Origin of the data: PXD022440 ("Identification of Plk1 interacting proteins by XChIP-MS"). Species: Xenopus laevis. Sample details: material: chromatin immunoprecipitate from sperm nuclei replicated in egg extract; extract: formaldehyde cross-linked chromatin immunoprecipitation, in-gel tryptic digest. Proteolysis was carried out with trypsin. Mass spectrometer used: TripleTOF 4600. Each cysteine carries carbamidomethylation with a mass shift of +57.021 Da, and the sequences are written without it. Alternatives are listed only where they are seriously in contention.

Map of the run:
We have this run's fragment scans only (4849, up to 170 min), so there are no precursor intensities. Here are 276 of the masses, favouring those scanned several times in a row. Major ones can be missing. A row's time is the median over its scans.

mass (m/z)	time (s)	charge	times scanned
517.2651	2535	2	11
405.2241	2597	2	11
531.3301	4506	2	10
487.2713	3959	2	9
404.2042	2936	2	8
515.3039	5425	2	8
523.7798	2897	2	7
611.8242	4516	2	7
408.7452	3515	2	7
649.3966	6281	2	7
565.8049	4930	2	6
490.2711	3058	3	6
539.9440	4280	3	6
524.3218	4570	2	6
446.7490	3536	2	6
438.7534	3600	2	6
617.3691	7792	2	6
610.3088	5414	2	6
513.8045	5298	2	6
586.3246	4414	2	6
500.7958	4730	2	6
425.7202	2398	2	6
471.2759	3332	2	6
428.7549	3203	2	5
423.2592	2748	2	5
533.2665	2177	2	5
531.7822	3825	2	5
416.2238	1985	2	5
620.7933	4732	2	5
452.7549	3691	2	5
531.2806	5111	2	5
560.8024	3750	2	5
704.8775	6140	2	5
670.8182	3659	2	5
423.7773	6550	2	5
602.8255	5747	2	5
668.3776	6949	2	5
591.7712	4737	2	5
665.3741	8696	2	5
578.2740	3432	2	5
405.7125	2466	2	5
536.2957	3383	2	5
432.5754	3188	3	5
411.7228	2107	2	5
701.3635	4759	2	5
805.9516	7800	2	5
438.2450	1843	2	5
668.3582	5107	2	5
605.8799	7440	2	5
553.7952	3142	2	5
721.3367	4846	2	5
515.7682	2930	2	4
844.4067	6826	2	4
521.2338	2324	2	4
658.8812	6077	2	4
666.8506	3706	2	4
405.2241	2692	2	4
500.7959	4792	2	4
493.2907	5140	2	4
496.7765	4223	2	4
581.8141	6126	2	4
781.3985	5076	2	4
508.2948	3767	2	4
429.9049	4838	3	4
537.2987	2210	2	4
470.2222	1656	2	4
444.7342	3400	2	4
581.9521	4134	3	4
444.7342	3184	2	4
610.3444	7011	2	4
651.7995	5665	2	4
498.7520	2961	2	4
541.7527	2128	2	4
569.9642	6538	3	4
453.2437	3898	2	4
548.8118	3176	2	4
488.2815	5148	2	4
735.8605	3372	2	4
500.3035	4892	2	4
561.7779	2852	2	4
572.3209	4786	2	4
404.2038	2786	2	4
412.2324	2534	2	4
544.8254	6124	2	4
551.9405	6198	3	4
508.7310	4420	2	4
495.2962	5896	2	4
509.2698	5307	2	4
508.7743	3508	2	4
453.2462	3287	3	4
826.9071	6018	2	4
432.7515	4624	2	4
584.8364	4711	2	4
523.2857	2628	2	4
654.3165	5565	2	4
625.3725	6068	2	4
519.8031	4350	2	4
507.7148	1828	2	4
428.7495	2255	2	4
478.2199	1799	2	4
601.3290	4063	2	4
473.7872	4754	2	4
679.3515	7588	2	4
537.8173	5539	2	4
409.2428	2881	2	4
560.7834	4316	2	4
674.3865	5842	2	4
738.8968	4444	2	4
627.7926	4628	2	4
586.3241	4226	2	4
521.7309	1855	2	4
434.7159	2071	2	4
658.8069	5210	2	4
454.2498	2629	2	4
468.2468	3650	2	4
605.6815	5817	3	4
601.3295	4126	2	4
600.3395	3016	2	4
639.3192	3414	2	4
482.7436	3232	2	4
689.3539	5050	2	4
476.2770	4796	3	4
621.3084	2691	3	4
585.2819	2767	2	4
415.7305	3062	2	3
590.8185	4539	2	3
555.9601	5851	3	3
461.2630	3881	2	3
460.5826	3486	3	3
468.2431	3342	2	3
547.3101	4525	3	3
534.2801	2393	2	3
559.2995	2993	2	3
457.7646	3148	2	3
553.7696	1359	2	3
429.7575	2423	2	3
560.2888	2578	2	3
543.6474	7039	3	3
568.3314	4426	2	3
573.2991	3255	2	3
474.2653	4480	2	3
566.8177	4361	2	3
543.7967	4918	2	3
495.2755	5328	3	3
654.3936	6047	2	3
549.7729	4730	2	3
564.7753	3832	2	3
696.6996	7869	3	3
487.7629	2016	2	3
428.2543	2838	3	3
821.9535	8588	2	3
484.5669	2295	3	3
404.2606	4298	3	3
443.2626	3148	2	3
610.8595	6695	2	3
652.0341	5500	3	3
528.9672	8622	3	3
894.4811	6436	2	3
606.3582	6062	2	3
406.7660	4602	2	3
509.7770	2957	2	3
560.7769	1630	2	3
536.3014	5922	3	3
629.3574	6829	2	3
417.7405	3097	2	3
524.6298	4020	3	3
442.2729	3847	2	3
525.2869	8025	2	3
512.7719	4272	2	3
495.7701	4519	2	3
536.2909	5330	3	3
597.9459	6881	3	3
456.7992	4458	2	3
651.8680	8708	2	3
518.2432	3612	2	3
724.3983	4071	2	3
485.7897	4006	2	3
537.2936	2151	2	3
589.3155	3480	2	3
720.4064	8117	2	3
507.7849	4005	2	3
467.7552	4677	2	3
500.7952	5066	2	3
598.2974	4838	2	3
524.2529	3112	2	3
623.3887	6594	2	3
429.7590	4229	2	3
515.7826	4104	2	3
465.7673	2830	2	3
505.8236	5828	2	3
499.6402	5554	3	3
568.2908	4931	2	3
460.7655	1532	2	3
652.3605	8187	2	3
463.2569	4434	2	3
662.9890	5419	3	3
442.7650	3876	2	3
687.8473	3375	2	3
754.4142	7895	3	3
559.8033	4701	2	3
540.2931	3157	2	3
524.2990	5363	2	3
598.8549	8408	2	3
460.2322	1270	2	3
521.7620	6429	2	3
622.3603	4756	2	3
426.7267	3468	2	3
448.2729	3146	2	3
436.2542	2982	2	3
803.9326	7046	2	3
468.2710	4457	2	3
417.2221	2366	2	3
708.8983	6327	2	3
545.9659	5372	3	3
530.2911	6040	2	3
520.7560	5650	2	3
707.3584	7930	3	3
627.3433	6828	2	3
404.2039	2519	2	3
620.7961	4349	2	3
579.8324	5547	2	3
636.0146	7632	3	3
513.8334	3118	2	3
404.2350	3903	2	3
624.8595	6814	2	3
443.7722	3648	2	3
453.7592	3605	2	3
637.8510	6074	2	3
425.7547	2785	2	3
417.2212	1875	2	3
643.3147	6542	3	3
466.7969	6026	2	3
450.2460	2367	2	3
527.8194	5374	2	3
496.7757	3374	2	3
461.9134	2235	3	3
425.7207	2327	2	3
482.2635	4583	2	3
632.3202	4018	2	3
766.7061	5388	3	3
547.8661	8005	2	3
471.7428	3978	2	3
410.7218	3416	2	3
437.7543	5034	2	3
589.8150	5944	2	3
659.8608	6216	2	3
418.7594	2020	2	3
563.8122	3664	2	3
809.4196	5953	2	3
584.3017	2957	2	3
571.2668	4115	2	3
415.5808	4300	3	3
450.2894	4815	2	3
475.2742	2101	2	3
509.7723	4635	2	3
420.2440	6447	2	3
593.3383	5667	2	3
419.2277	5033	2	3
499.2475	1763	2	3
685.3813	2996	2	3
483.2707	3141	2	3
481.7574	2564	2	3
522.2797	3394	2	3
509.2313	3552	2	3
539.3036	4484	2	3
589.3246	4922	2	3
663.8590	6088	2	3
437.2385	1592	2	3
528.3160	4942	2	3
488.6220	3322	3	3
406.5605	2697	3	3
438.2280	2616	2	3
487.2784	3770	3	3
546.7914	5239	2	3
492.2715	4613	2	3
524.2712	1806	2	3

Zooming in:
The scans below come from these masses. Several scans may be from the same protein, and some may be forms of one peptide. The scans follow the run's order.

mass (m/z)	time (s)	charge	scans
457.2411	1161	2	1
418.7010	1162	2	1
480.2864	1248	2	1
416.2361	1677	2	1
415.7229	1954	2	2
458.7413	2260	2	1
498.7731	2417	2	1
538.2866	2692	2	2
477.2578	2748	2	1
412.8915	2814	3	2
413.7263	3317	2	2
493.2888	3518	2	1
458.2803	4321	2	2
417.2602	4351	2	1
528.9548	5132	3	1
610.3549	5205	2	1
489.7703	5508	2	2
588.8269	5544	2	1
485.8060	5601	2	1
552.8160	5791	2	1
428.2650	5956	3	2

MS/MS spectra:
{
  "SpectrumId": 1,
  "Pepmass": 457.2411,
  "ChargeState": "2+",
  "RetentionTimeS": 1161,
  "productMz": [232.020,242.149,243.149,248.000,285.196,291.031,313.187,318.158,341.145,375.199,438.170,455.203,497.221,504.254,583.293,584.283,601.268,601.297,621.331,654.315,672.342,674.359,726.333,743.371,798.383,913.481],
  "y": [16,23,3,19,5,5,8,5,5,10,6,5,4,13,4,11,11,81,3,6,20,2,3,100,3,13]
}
Explained peaks: 743.371 = y8 | 601.297 = y6 | 242.149 = b3 | 672.342 = y7 | 913.481 = p | 375.199 = y4 | 313.187 = b4 | 654.315 = y7-H2O | 341.145 = int(PEGG) | 583.293 = y6-H2O | 726.333 = y8-NH3
Peptide call: AVAAPEGGNK
ID confidence: 0.90

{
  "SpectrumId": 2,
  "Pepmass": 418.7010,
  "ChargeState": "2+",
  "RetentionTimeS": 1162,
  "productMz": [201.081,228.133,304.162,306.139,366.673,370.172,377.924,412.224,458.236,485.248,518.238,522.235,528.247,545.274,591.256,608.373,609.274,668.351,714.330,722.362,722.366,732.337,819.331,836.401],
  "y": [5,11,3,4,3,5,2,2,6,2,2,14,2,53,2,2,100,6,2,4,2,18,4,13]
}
Explained peaks: 609.274 = y5 | 522.235 = y4 | 228.133 = b2 | 458.236 = y4-CH4SO | 722.362 = y6 | 304.162 = y2 | 591.256 = y5-H2O
Peptide call: NISAM(ox)ER
ID confidence: 0.98

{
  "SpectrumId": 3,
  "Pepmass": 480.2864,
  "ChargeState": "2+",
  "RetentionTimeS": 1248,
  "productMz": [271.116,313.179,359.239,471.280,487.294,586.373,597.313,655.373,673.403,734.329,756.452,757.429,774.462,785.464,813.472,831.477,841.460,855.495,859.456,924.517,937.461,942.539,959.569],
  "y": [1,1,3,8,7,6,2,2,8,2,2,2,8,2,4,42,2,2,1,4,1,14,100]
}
Explained peaks: 959.569 = p | 831.477 = y8 | 471.280 = p-H2O²⁺ | 673.403 = y6 | 774.462 = y7 | 487.294 = y4 | 586.373 = y5 | 813.472 = y8-H2O | 359.239 = y3 | 785.464 = b8 | 756.452 = y7-H2O | 757.429 = y7-NH3
Peptide call: KGTSVQAIR
ID confidence: 0.99

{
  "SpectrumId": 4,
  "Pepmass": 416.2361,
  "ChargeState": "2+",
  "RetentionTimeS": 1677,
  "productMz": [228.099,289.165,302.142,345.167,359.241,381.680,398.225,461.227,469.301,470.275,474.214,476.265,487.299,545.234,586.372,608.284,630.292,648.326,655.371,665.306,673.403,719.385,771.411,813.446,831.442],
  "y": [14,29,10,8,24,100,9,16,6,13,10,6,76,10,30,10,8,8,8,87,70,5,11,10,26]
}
Compared with scan 3, the neutral mass is about 128.10 Da lighter. The peaks in common include that scan's y3, y4, y5 and y6.
Explained peaks: 487.299 = y4 | 673.403 = y6 | 586.372 = y5 | 359.241 = y3 | 228.099 = b3-H2O | 470.275 = y4-NH3
Peptide call: GTSVQAIR
ID confidence: 0.95

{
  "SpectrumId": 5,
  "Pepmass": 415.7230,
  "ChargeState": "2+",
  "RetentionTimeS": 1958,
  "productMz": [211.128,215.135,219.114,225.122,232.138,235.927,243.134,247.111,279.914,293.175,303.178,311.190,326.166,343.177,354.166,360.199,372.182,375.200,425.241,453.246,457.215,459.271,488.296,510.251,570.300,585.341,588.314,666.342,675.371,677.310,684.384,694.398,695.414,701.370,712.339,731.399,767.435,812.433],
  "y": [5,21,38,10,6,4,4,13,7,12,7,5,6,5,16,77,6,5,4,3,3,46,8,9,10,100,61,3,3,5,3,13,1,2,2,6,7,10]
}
Explained peaks: 360.199 = y4 | 588.314 = y6 | 459.271 = y5 | 215.135 = a2 | 354.166 = b3-H2O | 570.300 = y6-H2O | 225.122 = b2-H2O | 510.251 = b5-H2O | 303.178 = y3 | 232.138 = y2 | 372.182 = b3 | 343.177 = y4-NH3 | 243.134 = b2
Peptide call: EIEVGAGR
ID confidence: 0.99

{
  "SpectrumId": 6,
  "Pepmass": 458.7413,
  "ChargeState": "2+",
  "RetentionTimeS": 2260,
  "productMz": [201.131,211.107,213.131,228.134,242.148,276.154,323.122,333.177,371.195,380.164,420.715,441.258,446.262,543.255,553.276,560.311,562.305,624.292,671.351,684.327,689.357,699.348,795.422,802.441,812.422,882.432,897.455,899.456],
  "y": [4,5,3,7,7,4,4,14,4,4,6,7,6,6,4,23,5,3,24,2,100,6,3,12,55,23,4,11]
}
Explained peaks: 689.357 = y6 | 560.311 = y5 | 333.177 = y3 | 802.441 = y7 | 228.134 = b2 | 446.262 = y4 | 211.107 = b2-NH3 | 276.154 = y2 | 624.292 = b6-NH3
Peptide call: NLENLGEK
ID confidence: 0.99

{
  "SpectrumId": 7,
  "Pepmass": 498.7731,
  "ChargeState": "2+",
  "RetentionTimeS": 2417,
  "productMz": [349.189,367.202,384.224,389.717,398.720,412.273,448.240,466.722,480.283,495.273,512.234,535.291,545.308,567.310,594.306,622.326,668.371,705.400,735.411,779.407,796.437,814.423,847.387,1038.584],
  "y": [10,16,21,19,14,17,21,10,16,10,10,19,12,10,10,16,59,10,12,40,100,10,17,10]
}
Explained peaks: 796.437 = y7 | 668.371 = y6 | 779.407 = y7-NH3 | 448.240 = y8²⁺ | 389.717 = y7-H2O²⁺ | 367.202 = y3 | 480.283 = y4 | 398.720 = y7²⁺ | 349.189 = y3-H2O | 567.310 = y5
Peptide call: TVQTSLYGK
ID confidence: 0.99

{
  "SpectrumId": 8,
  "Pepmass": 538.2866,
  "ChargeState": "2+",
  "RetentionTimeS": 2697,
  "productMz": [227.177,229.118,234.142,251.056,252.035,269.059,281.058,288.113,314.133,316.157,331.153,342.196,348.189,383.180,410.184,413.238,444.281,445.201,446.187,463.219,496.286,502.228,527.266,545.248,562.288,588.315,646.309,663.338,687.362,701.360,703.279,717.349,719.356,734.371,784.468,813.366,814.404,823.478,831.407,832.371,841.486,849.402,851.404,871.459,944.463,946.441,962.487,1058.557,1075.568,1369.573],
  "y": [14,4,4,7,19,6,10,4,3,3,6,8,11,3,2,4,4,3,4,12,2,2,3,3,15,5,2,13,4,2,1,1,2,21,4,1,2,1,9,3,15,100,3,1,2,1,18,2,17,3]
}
Explained peaks: 849.402 = y8 | 734.371 = y7 | 962.487 = y9 | 1075.568 = p | 562.288 = y5 | 227.177 = b2 | 663.338 = y6 | 463.219 = y4 | 348.189 = y3 | 229.118 = int(LD) | 413.238 = b4 | 446.187 = y4-NH3 | 234.142 = y2 | 832.371 = y8-NH3 | 445.201 = y4-H2O | 496.286 = b5-H2O | 646.309 = y6-NH3 | 944.463 = y9-H2O | 717.349 = y7-NH3
Peptide call: ILDATVDNSK
ID confidence: 0.99

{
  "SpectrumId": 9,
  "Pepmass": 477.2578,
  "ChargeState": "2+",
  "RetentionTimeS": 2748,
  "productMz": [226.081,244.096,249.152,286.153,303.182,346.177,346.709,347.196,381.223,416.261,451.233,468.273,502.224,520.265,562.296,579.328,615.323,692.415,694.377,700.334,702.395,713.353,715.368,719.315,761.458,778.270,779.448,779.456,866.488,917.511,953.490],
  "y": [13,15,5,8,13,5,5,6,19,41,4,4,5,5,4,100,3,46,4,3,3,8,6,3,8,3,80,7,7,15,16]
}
Explained peaks: 579.328 = y4 | 779.448 = y6 | 692.415 = y5 | 416.261 = y3 | 381.223 = y6-H2O²⁺ | 244.096 = b3-H2O | 303.182 = y2 | 286.153 = y2-NH3 | 866.488 = y7 | 346.709 = y5²⁺ | 562.296 = y4-NH3
Peptide call: SSSLYLQR
ID confidence: 0.99

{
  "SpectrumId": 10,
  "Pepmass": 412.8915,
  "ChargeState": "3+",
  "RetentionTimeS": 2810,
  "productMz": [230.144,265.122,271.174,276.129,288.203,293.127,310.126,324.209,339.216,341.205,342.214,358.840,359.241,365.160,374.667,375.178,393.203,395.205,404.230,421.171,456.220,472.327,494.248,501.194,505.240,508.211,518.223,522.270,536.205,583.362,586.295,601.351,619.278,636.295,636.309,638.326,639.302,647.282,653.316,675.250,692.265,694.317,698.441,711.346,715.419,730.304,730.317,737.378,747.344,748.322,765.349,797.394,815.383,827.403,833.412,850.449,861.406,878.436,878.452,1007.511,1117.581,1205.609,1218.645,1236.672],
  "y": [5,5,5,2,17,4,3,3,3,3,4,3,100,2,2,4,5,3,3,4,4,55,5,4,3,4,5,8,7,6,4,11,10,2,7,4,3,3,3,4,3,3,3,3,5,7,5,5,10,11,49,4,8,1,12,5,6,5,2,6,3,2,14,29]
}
Explained peaks: 359.241 = y3 | 472.327 = y4 | 765.349 = b6 | 288.203 = y2 | 748.322 = b6-NH3 | 619.278 = b5-NH3 | 747.344 = b6-H2O | 536.205 = int(YENE) | 583.362 = y5-H2O | 861.406 = b7-NH3 | 1007.511 = y8 | 878.436 = b7 | 715.419 = y6 | 271.174 = y2-NH3 | 342.214 = y3-NH3 | 1117.581 = y9-H2O | 636.295 = b5 | 374.667 = b6-NH3²⁺
Peptide call: TKYENELALR
ID confidence: 0.99

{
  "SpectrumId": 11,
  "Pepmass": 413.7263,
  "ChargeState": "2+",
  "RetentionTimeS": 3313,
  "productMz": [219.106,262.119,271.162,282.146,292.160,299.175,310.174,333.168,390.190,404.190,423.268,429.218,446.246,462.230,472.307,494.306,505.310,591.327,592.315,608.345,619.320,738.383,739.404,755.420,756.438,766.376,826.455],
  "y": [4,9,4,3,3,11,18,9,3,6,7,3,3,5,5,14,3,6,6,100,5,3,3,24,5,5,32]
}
Explained peaks: 608.345 = y5 | 826.455 = p | 755.420 = y6 | 310.174 = y2 | 494.306 = y4 | 299.175 = int(NAL) | 423.268 = y3 | 404.190 = b4 | 591.327 = y5-NH3 | 446.246 = int(FNAL) | 738.383 = y6-NH3
Peptide call: AFNALYK
ID confidence: 0.99

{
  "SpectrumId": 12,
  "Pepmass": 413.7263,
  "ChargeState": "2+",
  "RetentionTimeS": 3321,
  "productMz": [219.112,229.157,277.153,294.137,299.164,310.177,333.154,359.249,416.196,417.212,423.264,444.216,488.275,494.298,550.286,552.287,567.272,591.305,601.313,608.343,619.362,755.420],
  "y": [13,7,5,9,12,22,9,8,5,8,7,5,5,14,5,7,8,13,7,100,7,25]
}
Same precursor as scan 11 and at about the same time. The peaks in common include scan 11's y2, y3, y4, y5 and y6.
Explained peaks: 608.343 = y5 | 755.420 = y6 | 310.177 = y2 | 494.298 = y4 | 219.112 = b2 | 591.305 = y5-NH3 | 333.154 = b3 | 423.264 = y3 | 277.153 = int(LY)
Peptide call: AFNALYK
ID confidence: 0.99

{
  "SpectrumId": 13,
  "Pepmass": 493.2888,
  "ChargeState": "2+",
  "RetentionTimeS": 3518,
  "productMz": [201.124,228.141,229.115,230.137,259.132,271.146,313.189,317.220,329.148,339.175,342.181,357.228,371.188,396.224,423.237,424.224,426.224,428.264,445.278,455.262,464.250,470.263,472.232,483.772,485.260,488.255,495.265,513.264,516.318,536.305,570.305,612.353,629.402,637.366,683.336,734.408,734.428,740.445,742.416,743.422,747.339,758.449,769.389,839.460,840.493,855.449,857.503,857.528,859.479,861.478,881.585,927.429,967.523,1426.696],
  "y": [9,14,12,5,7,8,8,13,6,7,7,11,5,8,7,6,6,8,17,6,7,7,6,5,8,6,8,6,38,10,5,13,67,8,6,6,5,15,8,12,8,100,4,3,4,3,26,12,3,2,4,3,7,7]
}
Explained peaks: 758.449 = y7 | 629.402 = y6 | 516.318 = y5 | 857.503 = y8 | 445.278 = y4 | 317.220 = y3 | 313.189 = int(LAQ) | 470.263 = b5 | 840.493 = y8-NH3 | 839.460 = b9
Peptide call: GAVELAQAVK
ID confidence: 0.99

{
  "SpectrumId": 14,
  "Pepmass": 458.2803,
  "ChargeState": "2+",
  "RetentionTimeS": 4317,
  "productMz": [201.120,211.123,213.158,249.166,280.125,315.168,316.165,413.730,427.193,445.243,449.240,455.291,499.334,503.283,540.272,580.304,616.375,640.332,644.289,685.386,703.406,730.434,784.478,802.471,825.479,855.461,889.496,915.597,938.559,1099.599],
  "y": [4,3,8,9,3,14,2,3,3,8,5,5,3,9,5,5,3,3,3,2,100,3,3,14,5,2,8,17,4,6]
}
Explained peaks: 703.406 = y6 | 315.168 = int(SLN) | 802.471 = y7 | 503.283 = y4 | 213.158 = b2 | 616.375 = y5 | 685.386 = y6-H2O
Peptide call: LVSLNIEK
ID confidence: 0.98

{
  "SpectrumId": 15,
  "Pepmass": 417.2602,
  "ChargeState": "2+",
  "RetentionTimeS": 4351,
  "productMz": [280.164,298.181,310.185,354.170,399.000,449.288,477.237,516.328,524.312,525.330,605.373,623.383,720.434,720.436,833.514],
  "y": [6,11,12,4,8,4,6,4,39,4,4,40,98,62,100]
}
Explained peaks: 833.514 = p | 720.434 = y6 | 623.383 = y5 | 524.312 = y4 | 605.373 = y5-H2O
Peptide call: LPVTLYK
ID confidence: 0.98

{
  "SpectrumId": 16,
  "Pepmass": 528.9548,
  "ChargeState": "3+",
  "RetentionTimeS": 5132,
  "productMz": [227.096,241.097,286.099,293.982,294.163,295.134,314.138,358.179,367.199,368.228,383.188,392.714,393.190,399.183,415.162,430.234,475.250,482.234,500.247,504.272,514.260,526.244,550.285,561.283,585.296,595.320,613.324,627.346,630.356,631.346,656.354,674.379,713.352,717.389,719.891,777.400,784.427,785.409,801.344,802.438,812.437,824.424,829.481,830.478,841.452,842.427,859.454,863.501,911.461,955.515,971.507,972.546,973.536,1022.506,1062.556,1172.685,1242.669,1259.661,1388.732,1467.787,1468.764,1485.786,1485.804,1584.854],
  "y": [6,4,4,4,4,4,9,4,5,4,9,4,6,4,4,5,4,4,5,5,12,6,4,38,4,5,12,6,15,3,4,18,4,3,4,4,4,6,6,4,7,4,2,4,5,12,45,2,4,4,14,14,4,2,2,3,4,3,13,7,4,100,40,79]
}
Explained peaks: 1485.786 = y14 | 1584.854 = p | 859.454 = y8 | 561.283 = y5 | 630.356 = y12²⁺ | 972.546 = y9 | 1388.732 = y13 | 514.260 = int(PESSI) | 613.324 = b6 | 842.427 = y8-NH3 | 314.138 = int(PES) | 1467.787 = y14-H2O | 785.409 = y7-NH3 | 595.320 = b6-H2O | 367.199 = y3 | 430.234 = y8²⁺ | 500.247 = b5 | 482.234 = b5-H2O | 955.515 = y9-NH3 | 1468.764 = y14-NH3 | 802.438 = y7 | 1242.669 = y12-NH3
Peptide call: VPESSILGQLGHGYK
ID confidence: 0.99

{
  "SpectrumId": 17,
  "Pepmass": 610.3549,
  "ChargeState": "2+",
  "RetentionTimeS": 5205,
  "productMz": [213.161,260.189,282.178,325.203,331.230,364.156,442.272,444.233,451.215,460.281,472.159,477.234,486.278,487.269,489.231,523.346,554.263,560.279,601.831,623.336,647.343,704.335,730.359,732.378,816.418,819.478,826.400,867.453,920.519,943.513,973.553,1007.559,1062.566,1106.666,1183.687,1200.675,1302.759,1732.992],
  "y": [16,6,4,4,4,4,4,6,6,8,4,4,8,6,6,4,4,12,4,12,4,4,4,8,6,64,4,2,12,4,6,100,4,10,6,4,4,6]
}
Explained peaks: 1007.559 = y9 | 819.478 = y7 | 213.161 = b2 | 560.279 = int(PVYEA) | 623.336 = y5 | 920.519 = y8 | 460.281 = y4 | 442.272 = y4-H2O | 601.831 = p-NH3²⁺ | 282.178 = b3-H2O | 331.230 = y3
Peptide call: IVSTPVYEALK
ID confidence: 0.99

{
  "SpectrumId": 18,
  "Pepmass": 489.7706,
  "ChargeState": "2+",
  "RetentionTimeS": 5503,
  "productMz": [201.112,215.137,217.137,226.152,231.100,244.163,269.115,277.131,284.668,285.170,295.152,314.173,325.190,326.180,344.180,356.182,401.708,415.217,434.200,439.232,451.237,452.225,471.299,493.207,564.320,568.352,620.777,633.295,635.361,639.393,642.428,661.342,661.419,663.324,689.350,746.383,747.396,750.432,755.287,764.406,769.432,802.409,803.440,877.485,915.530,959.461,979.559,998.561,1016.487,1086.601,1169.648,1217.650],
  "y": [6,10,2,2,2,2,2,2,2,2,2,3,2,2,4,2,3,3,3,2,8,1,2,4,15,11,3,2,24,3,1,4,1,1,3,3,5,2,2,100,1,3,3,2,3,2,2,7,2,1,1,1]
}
Explained peaks: 764.406 = y6 | 635.361 = y5 | 564.320 = y4 | 215.137 = b2 | 451.237 = y3 | 344.180 = b3 | 746.383 = y6-H2O | 314.173 = int(IEA) | 415.217 = b4 | 434.200 = y3-NH3 | 326.180 = b3-H2O | 877.485 = y7
Peptide call: TIEALFER
ID confidence: 0.99

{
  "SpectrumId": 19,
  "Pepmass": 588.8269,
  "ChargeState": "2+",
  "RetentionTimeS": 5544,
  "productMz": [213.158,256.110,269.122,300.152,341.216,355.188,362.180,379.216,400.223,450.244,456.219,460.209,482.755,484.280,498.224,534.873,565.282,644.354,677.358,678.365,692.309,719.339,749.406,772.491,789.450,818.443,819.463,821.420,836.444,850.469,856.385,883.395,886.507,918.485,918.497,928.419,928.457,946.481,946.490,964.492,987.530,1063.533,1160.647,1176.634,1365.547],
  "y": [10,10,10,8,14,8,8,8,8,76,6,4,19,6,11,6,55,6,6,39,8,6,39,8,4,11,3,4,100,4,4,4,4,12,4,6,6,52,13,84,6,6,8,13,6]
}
Explained peaks: 836.444 = y8 | 964.492 = y9 | 450.244 = y4 | 565.282 = y5 | 946.481 = y9-H2O | 678.365 = y6 | 749.406 = y7 | 482.755 = y9²⁺ | 341.216 = b3 | 213.158 = b2 | 362.180 = y3-NH3 | 379.216 = y3 | 400.223 = int(QSAL) | 1063.533 = y10
Peptide call: LVQSALDAFGR
ID confidence: 0.99

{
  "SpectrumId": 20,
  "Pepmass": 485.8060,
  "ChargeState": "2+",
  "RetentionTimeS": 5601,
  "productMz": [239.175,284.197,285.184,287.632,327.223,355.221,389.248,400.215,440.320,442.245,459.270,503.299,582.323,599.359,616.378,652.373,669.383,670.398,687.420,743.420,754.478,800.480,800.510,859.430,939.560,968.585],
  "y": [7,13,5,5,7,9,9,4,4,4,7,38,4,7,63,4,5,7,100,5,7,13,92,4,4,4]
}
Explained peaks: 687.420 = y6 | 800.510 = y7 | 616.378 = y5 | 503.299 = y4 | 284.197 = b3 | 389.248 = y3 | 599.359 = y5-NH3 | 670.398 = y6-NH3
Peptide call: GIIALNTLR
ID confidence: 0.99

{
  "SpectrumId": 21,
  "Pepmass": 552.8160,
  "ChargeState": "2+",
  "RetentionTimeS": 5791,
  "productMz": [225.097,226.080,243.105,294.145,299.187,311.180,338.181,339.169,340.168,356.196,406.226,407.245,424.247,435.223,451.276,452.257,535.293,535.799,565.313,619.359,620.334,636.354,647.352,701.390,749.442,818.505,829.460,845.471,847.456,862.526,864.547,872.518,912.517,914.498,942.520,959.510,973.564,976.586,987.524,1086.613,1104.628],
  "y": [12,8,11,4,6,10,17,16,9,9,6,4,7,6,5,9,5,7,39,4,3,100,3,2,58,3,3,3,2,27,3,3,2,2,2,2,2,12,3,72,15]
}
Explained peaks: 636.354 = y5 | 749.442 = y6 | 565.313 = y4 | 862.526 = y7 | 338.181 = y2 | 339.169 = b3-NH3 | 1104.628 = p | 225.097 = b2-H2O | 243.105 = b2 | 356.196 = b3 | 452.257 = b4-NH3 | 226.080 = b2-NH3 | 451.276 = y3 | 912.517 = b8-H2O
Peptide call: QNLLANLYR
ID confidence: 0.99

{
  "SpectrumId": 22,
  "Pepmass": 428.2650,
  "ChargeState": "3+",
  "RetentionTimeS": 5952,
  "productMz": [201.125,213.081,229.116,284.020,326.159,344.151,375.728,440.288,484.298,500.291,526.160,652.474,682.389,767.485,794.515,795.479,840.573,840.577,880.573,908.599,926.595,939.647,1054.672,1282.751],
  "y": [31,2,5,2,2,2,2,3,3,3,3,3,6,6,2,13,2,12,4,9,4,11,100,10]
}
Explained peaks: 1054.672 = y9 | 201.125 = a2 | 939.647 = y8 | 229.116 = b2 | 840.573 = y7 | 344.151 = b3
Peptide call: DIDVIRPTILK
ID confidence: 0.90

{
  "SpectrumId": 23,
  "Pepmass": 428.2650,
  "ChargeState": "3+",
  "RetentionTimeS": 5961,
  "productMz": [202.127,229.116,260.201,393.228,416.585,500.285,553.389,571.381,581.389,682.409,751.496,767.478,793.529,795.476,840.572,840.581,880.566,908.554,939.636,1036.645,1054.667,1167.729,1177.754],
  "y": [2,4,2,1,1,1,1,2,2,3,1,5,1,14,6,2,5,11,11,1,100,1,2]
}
The same precursor as scan 22 and at about the same time. Recurring here: scan 22's b2, y7, y8 and y9.
Explained peaks: 1054.667 = y9 | 939.636 = y8 | 840.572 = y7 | 229.116 = b2 | 571.381 = y5 | 260.201 = y2 | 1036.645 = y9-H2O | 1167.729 = y10
Peptide call: DIDVIRPTILK
ID confidence: 0.99

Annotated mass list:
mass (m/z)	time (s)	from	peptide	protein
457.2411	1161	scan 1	AVAAPEGGNK	b4
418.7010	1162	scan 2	NISAM(ox)ER	arpc1a-a (or a close relative)
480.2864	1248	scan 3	KGTSVQAIR	b4
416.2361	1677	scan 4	GTSVQAIR	b4
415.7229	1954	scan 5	EIEVGAGR	rps7
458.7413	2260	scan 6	NLENLGEK	Small ribosomal subunit protein bS6m (A0A974HV70)
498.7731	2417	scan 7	TVQTSLYGK	mthfd1l.L
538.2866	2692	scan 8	ILDATVDNSK	Keratin, type I cytoskeletal 19 (A0A974BS38) (or a close relative)
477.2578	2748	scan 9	SSSLYLQR	mogs.L
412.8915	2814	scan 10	TKYENELALR	Keratin, type I cytoskeletal 19 (A0A974BS38) (or a close relative)
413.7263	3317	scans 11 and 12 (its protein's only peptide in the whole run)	AFNALYK	ivd.S (rests on one peptide)
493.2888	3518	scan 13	GAVELAQAVK	mthfd1l.L
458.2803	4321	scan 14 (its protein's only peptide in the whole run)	LVSLNIEK	Small ribosomal subunit protein bS16m (A0A974CHI3) (rests on one peptide)
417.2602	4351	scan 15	LPVTLYK	hsd17b4.L
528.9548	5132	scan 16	VPESSILGQLGHGYK	acadsb.L
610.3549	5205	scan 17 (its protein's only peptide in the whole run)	IVSTPVYEALK	uggt2.L (rests on one peptide)
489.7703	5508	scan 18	TIEALFER	Small ribosomal subunit protein bS6m (A0A974HV70)
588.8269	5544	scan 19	LVQSALDAFGR	hsd17b4.L
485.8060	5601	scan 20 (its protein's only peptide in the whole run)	GIIALNTLR	dmac2l.L (rests on one peptide)
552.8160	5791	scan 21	QNLLANLYR	mogs.L
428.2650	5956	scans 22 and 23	DIDVIRPTILK	Small ribosomal subunit protein bS6m (A0A974HV70)

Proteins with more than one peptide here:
- Scans 1, 3 and 4: 3 peptides of Protein B4 (b4, P15308). These scans cover residues 6-15 and 59-67 of its 273 residues.
- Scans 6, 18, 22 and 23: 3 peptides of Small ribosomal subunit protein bS6m (XELAEV_18014314mg, A0A974HV70). These scans cover residues 25-32, 38-45 and 85-95 of its 122 residues.
- Scans 7 and 13: 2 peptides of Monofunctional C1-tetrahydrofolate synthase, mitochondrial (mthfd1l.L, A0A974CUW0). These scans cover residues 201-209 and 819-828 of its 960 residues.
- Scans 8 and 10: 2 peptides of Keratin, type I cytoskeletal 19 (XELAEV_18045881mg, A0A974BS38). These scans cover residues 185-194 and 211-220 of its 434 residues.
- Scans 9 and 21: 2 peptides of Mannosyl-oligosaccharide glucosidase (mogs.L, B1WBB6). These scans cover residues 723-730 and 778-786 of its 826 residues.
- Scans 15 and 19: 2 peptides of Peroxisomal multifunctional enzyme type 2 (hsd17b4.L, Q6GMC3). These scans cover residues 83-93 and 335-341 of its 741 residues.